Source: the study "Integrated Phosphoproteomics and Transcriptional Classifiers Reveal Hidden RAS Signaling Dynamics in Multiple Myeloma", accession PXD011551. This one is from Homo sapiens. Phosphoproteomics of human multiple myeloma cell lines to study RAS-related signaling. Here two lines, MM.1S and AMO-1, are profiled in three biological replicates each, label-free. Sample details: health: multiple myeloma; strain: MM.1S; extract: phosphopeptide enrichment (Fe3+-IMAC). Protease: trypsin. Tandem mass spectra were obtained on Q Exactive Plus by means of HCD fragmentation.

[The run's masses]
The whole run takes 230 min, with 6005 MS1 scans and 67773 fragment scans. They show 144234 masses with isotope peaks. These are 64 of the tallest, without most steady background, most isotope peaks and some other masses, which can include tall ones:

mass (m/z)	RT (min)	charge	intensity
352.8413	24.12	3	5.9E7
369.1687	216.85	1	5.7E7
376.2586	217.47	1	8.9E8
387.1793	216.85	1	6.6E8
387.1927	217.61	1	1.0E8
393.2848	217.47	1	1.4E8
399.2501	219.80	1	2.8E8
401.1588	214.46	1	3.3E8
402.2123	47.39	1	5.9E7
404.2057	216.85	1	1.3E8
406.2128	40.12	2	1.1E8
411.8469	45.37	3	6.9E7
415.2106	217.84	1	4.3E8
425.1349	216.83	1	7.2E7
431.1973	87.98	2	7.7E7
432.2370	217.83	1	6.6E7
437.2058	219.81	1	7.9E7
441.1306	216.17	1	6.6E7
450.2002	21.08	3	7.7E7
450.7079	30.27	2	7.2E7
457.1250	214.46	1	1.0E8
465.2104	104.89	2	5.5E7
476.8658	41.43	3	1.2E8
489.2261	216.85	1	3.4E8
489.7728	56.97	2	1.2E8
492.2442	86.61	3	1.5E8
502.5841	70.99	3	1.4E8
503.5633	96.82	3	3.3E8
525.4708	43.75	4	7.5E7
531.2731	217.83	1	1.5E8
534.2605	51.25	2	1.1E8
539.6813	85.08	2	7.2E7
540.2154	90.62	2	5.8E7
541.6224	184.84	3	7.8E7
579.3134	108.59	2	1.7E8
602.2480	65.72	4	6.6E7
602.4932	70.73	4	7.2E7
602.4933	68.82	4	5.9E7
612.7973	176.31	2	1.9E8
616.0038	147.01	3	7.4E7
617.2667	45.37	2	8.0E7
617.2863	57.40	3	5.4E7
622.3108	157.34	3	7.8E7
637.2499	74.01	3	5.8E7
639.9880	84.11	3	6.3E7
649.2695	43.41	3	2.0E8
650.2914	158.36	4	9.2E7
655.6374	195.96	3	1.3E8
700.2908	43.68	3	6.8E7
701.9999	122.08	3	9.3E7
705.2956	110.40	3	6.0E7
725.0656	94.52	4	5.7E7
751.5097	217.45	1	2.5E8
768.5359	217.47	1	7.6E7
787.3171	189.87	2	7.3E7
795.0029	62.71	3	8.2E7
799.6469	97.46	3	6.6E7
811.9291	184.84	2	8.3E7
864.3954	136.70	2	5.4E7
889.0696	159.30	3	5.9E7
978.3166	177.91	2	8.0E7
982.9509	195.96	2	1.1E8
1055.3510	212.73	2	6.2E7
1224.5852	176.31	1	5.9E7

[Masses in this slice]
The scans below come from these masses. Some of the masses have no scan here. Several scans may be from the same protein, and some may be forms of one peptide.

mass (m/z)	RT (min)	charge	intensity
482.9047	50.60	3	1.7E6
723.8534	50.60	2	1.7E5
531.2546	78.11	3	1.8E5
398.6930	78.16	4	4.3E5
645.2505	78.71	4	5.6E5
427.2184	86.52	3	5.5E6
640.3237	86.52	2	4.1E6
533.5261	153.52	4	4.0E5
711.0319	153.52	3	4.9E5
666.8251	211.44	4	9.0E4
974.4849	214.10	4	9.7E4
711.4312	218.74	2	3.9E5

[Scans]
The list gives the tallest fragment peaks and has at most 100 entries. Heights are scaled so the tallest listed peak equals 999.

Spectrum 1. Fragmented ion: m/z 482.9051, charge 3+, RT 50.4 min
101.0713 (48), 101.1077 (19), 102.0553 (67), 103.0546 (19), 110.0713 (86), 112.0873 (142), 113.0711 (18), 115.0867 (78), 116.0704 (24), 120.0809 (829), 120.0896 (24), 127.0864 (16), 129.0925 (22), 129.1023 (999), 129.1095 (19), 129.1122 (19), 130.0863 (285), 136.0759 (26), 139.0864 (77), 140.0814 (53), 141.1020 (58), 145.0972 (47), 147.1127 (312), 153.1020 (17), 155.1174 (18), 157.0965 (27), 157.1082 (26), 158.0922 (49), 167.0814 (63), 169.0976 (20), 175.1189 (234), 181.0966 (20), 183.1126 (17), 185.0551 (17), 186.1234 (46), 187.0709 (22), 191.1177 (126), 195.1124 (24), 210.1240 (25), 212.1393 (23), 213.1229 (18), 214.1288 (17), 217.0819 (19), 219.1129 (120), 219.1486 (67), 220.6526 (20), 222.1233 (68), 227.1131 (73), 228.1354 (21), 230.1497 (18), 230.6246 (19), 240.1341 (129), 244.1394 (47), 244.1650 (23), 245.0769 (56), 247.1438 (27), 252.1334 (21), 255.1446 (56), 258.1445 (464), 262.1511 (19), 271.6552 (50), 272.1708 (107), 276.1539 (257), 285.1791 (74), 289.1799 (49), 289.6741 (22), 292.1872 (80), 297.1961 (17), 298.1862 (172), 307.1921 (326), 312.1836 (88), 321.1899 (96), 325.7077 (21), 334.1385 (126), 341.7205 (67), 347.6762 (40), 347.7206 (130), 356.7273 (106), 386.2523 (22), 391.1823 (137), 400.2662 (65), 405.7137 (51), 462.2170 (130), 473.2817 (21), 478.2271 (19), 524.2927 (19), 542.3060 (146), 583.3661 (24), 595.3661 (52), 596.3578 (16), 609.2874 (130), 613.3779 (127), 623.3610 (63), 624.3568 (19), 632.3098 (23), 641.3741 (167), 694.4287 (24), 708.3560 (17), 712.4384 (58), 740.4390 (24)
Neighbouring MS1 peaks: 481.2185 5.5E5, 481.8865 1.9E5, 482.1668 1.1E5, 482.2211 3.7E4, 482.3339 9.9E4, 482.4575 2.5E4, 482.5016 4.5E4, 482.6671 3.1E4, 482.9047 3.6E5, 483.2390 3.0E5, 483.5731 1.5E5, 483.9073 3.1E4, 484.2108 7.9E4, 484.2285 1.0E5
Annotation: 101.11 [immonium K]; 102.06 [immonium E]; 112.09 [immonium R-NH3]; 120.08 [immonium F]; 129.10 [y1-H2O]; 129.11 [immonium R]; 130.09 [y1-NH3]; 147.11 [y1]; 212.14 [b2-H2O]; 213.12 [b2-NH3]; 230.15 [b2]; 258.14 [y2-H2O]; 271.66 [b5-H3PO4^2]; 276.15 [y2]; 321.19 [b6-H3PO4^2]; 334.14 [int FAD]; 386.25 [b3]; 391.18 [y3]; 462.22 [y4]; 473.28 [b4]; 542.31 [b5-H3PO4]; 609.29 [y5]; 641.37 [b6-H3PO4]; 708.36 [y6]; 740.44 [b7-H3PO4]
Call: TKRSS[+79.9663]VVFADEK
Certainty: fairly high, 90%
Competing matches: TKRS[+79.9663]SVVFADEK (very low, 10%)
The fragments leave the site open.
Source protein: Dedicator of cytokinesis protein 2 (DOCK2, Q92608)

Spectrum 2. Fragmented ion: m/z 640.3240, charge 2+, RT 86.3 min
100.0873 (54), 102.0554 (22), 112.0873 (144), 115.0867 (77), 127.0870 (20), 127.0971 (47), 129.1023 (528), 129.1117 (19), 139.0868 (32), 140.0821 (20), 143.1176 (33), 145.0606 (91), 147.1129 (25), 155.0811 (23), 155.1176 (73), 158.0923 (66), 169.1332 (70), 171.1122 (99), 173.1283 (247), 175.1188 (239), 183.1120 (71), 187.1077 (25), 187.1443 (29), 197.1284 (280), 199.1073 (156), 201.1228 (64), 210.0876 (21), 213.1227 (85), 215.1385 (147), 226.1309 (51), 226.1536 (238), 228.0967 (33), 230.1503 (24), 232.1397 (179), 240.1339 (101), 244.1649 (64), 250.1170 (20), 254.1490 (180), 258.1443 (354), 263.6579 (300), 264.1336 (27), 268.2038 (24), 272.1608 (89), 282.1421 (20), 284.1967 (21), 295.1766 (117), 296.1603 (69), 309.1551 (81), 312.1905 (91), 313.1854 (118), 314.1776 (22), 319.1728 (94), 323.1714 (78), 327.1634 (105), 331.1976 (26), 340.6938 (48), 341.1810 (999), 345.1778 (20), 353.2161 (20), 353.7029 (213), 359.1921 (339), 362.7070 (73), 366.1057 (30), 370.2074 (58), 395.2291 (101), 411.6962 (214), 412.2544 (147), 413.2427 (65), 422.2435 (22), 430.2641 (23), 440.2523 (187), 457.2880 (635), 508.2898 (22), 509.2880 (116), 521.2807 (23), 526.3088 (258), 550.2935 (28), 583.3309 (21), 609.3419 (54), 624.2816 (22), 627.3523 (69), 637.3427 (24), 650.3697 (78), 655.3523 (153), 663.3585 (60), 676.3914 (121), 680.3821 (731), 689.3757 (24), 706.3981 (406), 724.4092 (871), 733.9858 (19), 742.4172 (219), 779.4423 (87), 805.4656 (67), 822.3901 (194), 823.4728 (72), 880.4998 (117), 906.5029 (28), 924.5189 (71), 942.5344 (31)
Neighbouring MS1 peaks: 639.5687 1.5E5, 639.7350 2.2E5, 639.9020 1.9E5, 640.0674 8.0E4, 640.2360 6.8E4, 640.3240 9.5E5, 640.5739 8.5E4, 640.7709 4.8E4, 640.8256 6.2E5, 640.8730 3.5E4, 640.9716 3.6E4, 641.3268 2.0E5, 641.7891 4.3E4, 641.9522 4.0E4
Annotation: 112.09 [immonium R-NH3]; 129.11 [immonium R]; 143.12 [int GL-CO]; 145.06 [b2]; 158.09 [y1-NH3]; 169.13 [int VP-CO]; 171.11 [int GL]; 173.13 [int TV-CO]; 175.12 [y1]; 183.11 [int TV-H2O]; 187.14 [int LT-CO]; 197.13 [int VP]; 199.11 [int PT]; 201.12 [int TV]; 215.14 [int LT]; 226.15 [int PK]; 230.15 [a3]; 232.14 [y2]; 240.13 [b3-H2O]; 254.15 [int GLT-H2O]; 258.14 [b3]; 272.16 [int GLT]; 331.20 [a4]; 341.18 [b4-H2O]; 359.19 [b4]; 362.71 [y7-H3PO4^2]; 366.11 [int PTS[+79.9663]]; 411.70 [y7^2]; 440.25 [b5-H2O]; 457.29 [y4]; 526.31 [y5-H3PO4]; 624.28 [y5]; 627.35 [y6-H3PO4]; 724.41 [y7-H3PO4]; 822.39 [y7]; 823.47 [y8-H3PO4]; 924.52 [y9-H3PO4]
Call: SGLTVPTS[+79.9663]PKGR
Certainty: high, 99%
Competing matches: none in contention
Source protein: Programmed cell death protein 4 (PDCD4, Q53EL6)

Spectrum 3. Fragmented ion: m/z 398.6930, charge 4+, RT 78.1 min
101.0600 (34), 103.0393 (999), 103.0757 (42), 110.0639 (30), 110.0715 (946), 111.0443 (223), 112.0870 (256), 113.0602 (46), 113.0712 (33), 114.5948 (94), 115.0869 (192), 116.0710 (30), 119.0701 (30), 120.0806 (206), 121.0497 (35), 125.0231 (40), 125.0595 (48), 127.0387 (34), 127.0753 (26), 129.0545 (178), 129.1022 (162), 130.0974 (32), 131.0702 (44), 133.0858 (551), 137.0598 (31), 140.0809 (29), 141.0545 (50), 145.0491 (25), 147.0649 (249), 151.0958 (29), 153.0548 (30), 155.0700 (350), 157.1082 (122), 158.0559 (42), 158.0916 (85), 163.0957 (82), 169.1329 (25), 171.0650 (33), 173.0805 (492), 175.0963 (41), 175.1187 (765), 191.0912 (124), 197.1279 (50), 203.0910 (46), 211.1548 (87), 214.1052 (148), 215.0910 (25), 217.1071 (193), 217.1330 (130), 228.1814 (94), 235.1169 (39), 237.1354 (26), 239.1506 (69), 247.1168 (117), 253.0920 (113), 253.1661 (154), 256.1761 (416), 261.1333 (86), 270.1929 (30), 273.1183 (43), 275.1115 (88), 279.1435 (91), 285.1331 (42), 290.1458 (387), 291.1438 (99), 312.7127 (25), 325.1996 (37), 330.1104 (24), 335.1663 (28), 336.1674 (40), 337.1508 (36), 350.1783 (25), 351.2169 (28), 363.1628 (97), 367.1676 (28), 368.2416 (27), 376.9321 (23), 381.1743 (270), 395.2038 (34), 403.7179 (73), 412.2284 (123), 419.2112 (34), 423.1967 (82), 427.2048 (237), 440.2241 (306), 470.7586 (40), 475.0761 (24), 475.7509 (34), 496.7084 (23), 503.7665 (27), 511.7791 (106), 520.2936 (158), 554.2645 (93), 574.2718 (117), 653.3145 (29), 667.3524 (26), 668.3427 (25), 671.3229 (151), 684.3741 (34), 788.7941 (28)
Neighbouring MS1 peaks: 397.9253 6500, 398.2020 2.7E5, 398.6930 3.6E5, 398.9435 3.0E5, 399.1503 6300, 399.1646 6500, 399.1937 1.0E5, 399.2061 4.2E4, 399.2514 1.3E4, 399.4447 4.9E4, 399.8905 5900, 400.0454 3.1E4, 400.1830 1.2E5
Annotation: 110.07 [immonium H]; 112.09 [immonium R-NH3]; 120.08 [b2-NH3^2]; 157.11 [y1-H2O]; 158.09 [y1-NH3]; 175.12 [y1]; 214.11 [y3^2]; 228.18 [a2]; 239.15 [b2-NH3]; 256.18 [b2]; 273.12 [y2-NH3]; 290.15 [y2]; 325.20 [b3-H3PO4]; 336.17 [y5^2]; 412.23 [b7-H3PO4^2]; 427.20 [y3]; 440.22 [b4-H3PO4]; 470.76 [y7^2]; 554.26 [b5-H3PO4]; 574.27 [y4]; 653.31 [y5-H2O]; 667.35 [b6-H3PO4]; 671.32 [y5]
Call: RVS[+79.9663]DNLRPFHDR
Certainty: high, 99%
Competing matches: none in contention
Source protein: Dedicator of cytokinesis protein 2 (DOCK2, Q92608)

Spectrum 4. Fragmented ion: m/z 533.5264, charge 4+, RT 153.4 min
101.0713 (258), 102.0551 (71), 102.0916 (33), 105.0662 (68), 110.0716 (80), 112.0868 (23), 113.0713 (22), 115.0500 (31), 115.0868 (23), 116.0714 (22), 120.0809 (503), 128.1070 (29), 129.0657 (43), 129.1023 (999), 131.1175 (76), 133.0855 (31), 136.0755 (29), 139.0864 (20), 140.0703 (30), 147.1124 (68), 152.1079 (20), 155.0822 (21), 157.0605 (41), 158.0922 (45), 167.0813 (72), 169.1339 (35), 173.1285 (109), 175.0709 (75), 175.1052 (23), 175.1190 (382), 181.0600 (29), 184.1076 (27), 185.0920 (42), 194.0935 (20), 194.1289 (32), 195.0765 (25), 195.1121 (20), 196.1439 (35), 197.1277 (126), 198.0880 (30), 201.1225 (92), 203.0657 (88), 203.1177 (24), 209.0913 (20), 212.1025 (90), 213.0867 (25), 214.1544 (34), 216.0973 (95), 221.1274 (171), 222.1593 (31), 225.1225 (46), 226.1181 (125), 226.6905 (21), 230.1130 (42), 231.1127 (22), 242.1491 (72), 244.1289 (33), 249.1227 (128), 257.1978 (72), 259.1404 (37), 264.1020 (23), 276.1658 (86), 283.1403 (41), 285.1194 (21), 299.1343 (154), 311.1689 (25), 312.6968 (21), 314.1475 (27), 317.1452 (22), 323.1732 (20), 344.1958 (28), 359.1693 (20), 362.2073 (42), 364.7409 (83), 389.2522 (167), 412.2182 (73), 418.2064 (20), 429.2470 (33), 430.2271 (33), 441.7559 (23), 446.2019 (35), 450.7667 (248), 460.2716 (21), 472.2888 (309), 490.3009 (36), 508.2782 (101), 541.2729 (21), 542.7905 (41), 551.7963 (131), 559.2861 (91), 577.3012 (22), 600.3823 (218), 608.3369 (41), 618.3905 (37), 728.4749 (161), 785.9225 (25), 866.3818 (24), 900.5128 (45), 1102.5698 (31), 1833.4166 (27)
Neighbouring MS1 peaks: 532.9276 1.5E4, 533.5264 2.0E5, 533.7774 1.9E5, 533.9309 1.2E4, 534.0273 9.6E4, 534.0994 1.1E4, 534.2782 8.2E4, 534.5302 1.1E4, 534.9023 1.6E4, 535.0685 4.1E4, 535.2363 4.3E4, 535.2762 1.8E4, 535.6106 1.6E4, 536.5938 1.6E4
Annotation: 101.07 [immonium Q]; 112.09 [immonium R-NH3]; 120.08 [immonium F]; 158.09 [y1-NH3]; 173.13 [a2]; 175.07 [int SD-CO]; 175.12 [y1]; 198.09 [int SQ-H2O]; 201.12 [b2]; 203.07 [int SD]; 212.10 [int QT-H2O]; 214.15 [int LQ-CO]; 216.10 [int SQ]; 221.13 [int TF-CO]; 230.11 [int QT]; 231.11 [int TF-H2O]; 242.15 [int LQ]; 244.13 [int DK]; 249.12 [int TF]; 257.20 [int KK]; 259.14 [y2-NH3]; 276.17 [y2]; 299.13 [int SQT-H2O]; 311.17 [b3-H2O]; 317.15 [int SQT]; 344.20 [int TFL-H2O]; 362.21 [int TFL]; 364.74 [y6-H3PO4^2]; 389.25 [y3]; 412.22 [b4-H2O]; 429.25 [int GDKK]; 430.23 [b4]; 450.77 [y8-H3PO4^2]; 472.29 [y4-H3PO4]; 508.28 [y9-H3PO4^2]; 551.80 [y10-H3PO4^2]; 559.29 [b5-H2O]; 577.30 [b5]; 600.38 [y5-H3PO4]; 608.34 [y11-H3PO4^2]; 728.47 [y6-H3PO4]; 900.51 [y8-H3PO4]; 1102.57 [y10-H3PO4]
Call: LSQTFLQLSDGDKKT[+79.9663]LTR
Certainty: high, 99%
Competing matches: none in contention
Source protein: Dedicator of cytokinesis protein 2 (DOCK2, Q92608)

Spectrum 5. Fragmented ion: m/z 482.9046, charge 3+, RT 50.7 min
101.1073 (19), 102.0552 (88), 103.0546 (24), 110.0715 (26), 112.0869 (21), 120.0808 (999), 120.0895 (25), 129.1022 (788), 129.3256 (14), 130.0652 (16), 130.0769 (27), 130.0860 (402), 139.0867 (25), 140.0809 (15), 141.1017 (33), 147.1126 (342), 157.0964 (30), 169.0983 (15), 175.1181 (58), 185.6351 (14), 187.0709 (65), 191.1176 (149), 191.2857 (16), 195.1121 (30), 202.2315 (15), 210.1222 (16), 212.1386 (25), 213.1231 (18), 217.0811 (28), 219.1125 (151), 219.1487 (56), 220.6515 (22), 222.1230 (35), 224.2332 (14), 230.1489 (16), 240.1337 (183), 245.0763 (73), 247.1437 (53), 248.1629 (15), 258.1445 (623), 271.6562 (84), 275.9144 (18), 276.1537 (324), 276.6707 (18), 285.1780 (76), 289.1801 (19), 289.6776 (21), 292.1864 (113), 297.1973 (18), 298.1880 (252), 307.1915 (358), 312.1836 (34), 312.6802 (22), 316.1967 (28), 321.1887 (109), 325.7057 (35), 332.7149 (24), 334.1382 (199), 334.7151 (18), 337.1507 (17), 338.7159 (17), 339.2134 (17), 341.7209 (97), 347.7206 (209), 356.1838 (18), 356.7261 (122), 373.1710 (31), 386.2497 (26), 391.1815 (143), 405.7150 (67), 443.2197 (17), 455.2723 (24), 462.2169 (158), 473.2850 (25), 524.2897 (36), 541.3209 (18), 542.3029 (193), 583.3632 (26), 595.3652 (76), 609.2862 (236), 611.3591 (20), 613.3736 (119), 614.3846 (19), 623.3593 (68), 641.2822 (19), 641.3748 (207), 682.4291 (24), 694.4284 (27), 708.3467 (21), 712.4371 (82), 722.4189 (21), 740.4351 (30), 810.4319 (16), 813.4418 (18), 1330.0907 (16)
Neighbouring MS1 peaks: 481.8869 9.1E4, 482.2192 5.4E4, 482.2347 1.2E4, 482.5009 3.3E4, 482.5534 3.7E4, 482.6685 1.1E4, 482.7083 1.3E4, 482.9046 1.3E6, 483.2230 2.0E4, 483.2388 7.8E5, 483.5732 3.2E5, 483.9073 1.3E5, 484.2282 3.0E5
Same precursor as scan 1 and at about the same time. Shared peaks include scan 1's b3, b4, y1, y2, y3, y4, y5 and y6.
Annotation: 101.11 [immonium K]; 102.06 [immonium E]; 112.09 [immonium R-NH3]; 120.08 [immonium F]; 129.10 [y1-H2O]; 130.09 [y1-NH3]; 147.11 [y1]; 187.07 [int AD]; 191.12 [int FA-CO]; 212.14 [b2-H2O]; 213.12 [b2-NH3]; 217.08 [int DE-CO]; 219.11 [int FA]; 219.15 [int VF-CO]; 230.15 [b2]; 245.08 [int DE]; 247.14 [int VF]; 258.14 [y2-H2O]; 271.66 [b5-H3PO4^2]; 276.15 [y2]; 321.19 [b6-H3PO4^2]; 334.14 [int FAD]; 373.17 [y3-H2O]; 386.25 [b3]; 391.18 [y3]; 455.27 [b4-H2O]; 462.22 [y4]; 473.29 [b4]; 542.30 [b5-H3PO4]; 609.29 [y5]; 641.37 [b6-H3PO4]; 708.35 [y6]; 740.44 [b7-H3PO4]
Call: TKRSS[+79.9663]VVFADEK
Certainty: fairly high, 90%
Competing matches: TKRS[+79.9663]SVVFADEK (very low, 10%)
The fragments leave the site open.
Source protein: Dedicator of cytokinesis protein 2 (DOCK2, Q92608)

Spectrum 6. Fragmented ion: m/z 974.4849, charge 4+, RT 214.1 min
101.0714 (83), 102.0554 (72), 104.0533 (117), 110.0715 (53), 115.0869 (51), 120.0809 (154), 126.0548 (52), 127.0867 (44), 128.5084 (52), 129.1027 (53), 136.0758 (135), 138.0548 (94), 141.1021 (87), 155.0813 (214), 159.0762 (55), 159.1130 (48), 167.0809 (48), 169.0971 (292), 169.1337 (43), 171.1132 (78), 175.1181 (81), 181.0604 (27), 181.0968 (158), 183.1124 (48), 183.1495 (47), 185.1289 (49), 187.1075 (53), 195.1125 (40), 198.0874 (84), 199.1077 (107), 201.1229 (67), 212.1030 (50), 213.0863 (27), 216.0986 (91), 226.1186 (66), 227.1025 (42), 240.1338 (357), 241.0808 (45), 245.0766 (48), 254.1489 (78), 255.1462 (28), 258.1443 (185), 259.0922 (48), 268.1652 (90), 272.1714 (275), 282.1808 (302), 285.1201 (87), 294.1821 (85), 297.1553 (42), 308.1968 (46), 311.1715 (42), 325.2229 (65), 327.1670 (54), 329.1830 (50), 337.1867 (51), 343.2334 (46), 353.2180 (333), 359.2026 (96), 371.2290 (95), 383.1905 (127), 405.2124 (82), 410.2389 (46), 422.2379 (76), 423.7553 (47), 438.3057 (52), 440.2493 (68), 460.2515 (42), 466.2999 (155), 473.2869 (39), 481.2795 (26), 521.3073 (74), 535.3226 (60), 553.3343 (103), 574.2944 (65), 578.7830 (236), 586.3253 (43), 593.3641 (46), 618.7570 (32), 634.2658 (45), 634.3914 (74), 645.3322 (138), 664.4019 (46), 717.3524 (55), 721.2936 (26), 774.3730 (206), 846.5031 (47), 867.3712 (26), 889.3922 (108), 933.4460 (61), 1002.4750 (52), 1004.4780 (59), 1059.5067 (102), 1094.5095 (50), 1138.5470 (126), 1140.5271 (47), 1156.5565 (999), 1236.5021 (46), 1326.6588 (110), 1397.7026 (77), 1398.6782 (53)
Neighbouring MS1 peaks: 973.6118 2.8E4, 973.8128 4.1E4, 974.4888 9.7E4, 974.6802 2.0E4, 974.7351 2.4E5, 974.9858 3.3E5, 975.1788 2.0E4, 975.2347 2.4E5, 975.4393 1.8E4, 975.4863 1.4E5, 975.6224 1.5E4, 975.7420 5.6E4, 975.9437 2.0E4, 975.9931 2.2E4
Annotation: 101.07 [immonium Q]; 102.06 [immonium E]; 104.05 [immonium M]; 120.08 [immonium F]; 127.09 [int PG-CO]; 141.10 [int PA-CO]; 155.08 [int PG]; 159.08 [b2]; 159.11 [int SV-CO]; 169.10 [int PA]; 171.11 [int VA]; 175.12 [y1]; 181.10 [int PT-H2O]; 183.11 [int LS-H2O]; 185.13 [int AL]; 187.11 [int SV]; 198.09 [int SQ-H2O]; 199.11 [int PT]; 201.12 [int LS]; 216.10 [int SQ]; 240.13 [b3-H2O]; 245.08 [int DE]; 255.15 [y2-NH3]; 258.14 [b3]; 268.17 [int GIP]; 272.17 [y2]; 282.18 [int IPA]; 311.17 [int LSQ-H2O]; 329.18 [int LSQ]; 343.23 [a4]; 353.22 [b4-H2O]; 359.20 [y3]; 371.23 [b4]; 383.19 [int PGLD]; 440.25 [b5-H2O]; 460.25 [y4]; 466.30 [int PALAL]; 553.33 [int PALALS]; 574.29 [y5]; 578.78 [y11^2]; 593.36 [int PTIPAL]; 645.33 [y6]; 717.35 [b7]; 774.37 [y7]; 889.39 [y8]; 933.45 [b9-H3PO4]; 1002.48 [y9]; 1004.48 [b10-H3PO4]; 1059.51 [y10]; 1138.55 [y11-H2O]; 1156.56 [y11]; 1326.66 [y13]; 1397.70 [y14]
Call: ASVLSQMS[+79.9663]FASQSMPTIPALALSVAGIPGLDEANTSPR
Certainty: low, 45%
Competing matches: ASVLSQMSFASQS[+79.9663]MPTIPALALSVAGIPGLDEANTSPR (very low, 30%); ASVLSQMSFAS[+79.9663]QSMPTIPALALSVAGIPGLDEANTSPR (very low, 15%)
The fragments leave the site open.
Source protein: Dedicator of cytokinesis protein 2 (DOCK2, Q92608)

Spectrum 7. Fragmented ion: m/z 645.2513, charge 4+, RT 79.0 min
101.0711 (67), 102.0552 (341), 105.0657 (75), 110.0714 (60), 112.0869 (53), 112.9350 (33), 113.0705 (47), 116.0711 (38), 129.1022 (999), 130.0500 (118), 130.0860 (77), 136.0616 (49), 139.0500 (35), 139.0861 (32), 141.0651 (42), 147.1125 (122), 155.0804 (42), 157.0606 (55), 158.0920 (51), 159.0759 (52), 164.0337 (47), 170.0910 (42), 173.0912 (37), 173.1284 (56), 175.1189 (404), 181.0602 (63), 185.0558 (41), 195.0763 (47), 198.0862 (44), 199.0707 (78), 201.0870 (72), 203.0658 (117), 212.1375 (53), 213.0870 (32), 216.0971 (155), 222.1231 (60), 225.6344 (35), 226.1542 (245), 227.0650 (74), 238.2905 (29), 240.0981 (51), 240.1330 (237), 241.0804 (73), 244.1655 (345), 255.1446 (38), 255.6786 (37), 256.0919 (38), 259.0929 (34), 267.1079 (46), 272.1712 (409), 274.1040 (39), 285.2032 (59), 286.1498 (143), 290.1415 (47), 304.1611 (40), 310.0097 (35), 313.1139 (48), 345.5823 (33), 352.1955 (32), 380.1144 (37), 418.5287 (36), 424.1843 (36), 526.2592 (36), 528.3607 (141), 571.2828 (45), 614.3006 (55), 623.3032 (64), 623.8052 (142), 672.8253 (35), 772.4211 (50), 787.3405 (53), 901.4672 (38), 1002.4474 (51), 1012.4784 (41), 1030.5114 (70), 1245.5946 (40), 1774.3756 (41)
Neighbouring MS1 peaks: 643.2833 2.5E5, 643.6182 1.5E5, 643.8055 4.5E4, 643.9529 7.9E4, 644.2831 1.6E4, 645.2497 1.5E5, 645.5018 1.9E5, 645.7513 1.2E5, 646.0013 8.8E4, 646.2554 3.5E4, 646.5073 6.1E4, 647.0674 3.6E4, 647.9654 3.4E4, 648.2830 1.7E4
Annotation: nothing assigned
Call: unknown

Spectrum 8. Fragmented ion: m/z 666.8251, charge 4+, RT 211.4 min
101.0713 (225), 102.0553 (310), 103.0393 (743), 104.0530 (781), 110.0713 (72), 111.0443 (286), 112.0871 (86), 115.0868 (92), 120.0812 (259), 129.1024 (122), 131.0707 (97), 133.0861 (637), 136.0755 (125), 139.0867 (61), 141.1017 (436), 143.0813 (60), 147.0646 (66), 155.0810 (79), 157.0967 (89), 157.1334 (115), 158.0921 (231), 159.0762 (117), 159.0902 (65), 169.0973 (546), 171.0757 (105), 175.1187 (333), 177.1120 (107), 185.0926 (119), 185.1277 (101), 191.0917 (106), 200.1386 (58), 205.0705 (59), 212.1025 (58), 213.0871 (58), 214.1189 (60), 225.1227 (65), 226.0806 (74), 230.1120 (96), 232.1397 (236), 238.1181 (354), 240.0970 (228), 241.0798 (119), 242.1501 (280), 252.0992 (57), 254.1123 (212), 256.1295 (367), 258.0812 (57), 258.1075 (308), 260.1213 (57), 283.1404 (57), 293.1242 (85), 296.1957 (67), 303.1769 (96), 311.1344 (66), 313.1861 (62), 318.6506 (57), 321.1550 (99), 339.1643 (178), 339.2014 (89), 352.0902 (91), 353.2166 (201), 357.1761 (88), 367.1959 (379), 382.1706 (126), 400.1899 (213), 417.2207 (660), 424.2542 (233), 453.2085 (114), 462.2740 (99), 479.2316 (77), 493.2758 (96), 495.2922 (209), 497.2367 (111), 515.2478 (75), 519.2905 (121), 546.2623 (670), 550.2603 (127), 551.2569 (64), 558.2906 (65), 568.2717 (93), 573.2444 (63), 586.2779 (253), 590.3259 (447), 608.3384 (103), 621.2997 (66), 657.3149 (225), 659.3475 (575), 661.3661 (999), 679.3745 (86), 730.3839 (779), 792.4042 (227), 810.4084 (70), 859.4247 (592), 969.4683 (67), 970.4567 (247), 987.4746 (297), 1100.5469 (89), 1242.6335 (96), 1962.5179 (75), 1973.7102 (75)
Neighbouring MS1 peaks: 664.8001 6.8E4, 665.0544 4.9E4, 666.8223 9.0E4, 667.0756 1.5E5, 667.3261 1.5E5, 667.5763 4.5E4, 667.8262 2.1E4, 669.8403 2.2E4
Annotation: 101.07 [immonium Q]; 102.06 [immonium E]; 104.05 [immonium M]; 112.09 [immonium R-NH3]; 157.10 [a2]; 158.09 [y1-NH3]; 175.12 [y1]; 185.09 [b2]; 212.10 [int SAA-H2O]; 214.12 [int AAA]; 230.11 [int SAA]; 232.14 [y2]; 238.12 [int PAS-H2O]; 242.15 [int LGA]; 254.11 [b3-H3PO4]; 256.13 [int PAS]; 260.12 [int AST]; 303.18 [y3]; 313.19 [int ALQ]; 339.16 [int LEN-H2O]; 352.09 [b3]; 357.18 [int LEN]; 367.20 [b4-H3PO4]; 400.19 [y4-NH3]; 417.22 [y4]; 515.25 [int PASTSA]; 546.26 [y5]; 608.34 [b7-H3PO4]; 659.35 [y6]; 679.37 [b8-H3PO4]; 730.38 [y7]; 810.41 [b9-H3PO4]; 859.42 [y8]; 969.47 [y9-H2O]; 970.46 [y9-NH3]; 987.47 [y9]; 1100.55 [y23^2]; 1242.63 [y12]
Call: PSS[+79.9663]LLGAAMPASTSAAALQEALENAGR
Certainty: medium, 75%
Competing matches: PS[+79.9663]SLLGAAMPASTSAAALQEALENAGR (very low, 25%)
The fragments leave the site open.
Source protein: Nuclear pore complex protein Nup155 (NUP155, O75694)

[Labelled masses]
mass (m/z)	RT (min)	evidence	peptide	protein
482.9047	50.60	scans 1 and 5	TKRSS[+79.9663]VVFADEK (site uncertain)	DOCK2
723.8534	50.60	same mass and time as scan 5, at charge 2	TKRSS[+79.9663]VVFADEK (site uncertain)	DOCK2
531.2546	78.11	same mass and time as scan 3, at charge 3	RVS[+79.9663]DNLRPFHDR	DOCK2
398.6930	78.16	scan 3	RVS[+79.9663]DNLRPFHDR	DOCK2
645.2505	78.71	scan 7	unknown	-
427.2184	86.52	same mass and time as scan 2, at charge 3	SGLTVPTS[+79.9663]PKGR	PDCD4
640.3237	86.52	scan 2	SGLTVPTS[+79.9663]PKGR	PDCD4
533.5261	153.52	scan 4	LSQTFLQLSDGDKKT[+79.9663]LTR	DOCK2
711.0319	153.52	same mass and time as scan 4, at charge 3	LSQTFLQLSDGDKKT[+79.9663]LTR	DOCK2
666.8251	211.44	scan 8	PSS[+79.9663]LLGAAMPASTSAAALQEALENAGR (site uncertain)	NUP155
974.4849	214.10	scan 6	ASVLSQMS[+79.9663]FASQSMPTIPALALSVAGIPGLDEANTSPR (site uncertain)	DOCK2
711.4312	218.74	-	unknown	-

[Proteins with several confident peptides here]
- Scans 1, 3, 4, 5 and 6: 4 peptides of Dedicator of cytokinesis protein 2 (DOCK2, Q92608). These scans cover residues 1590-1601, 1702-1713 and 1745-1800 of its 1830 residues.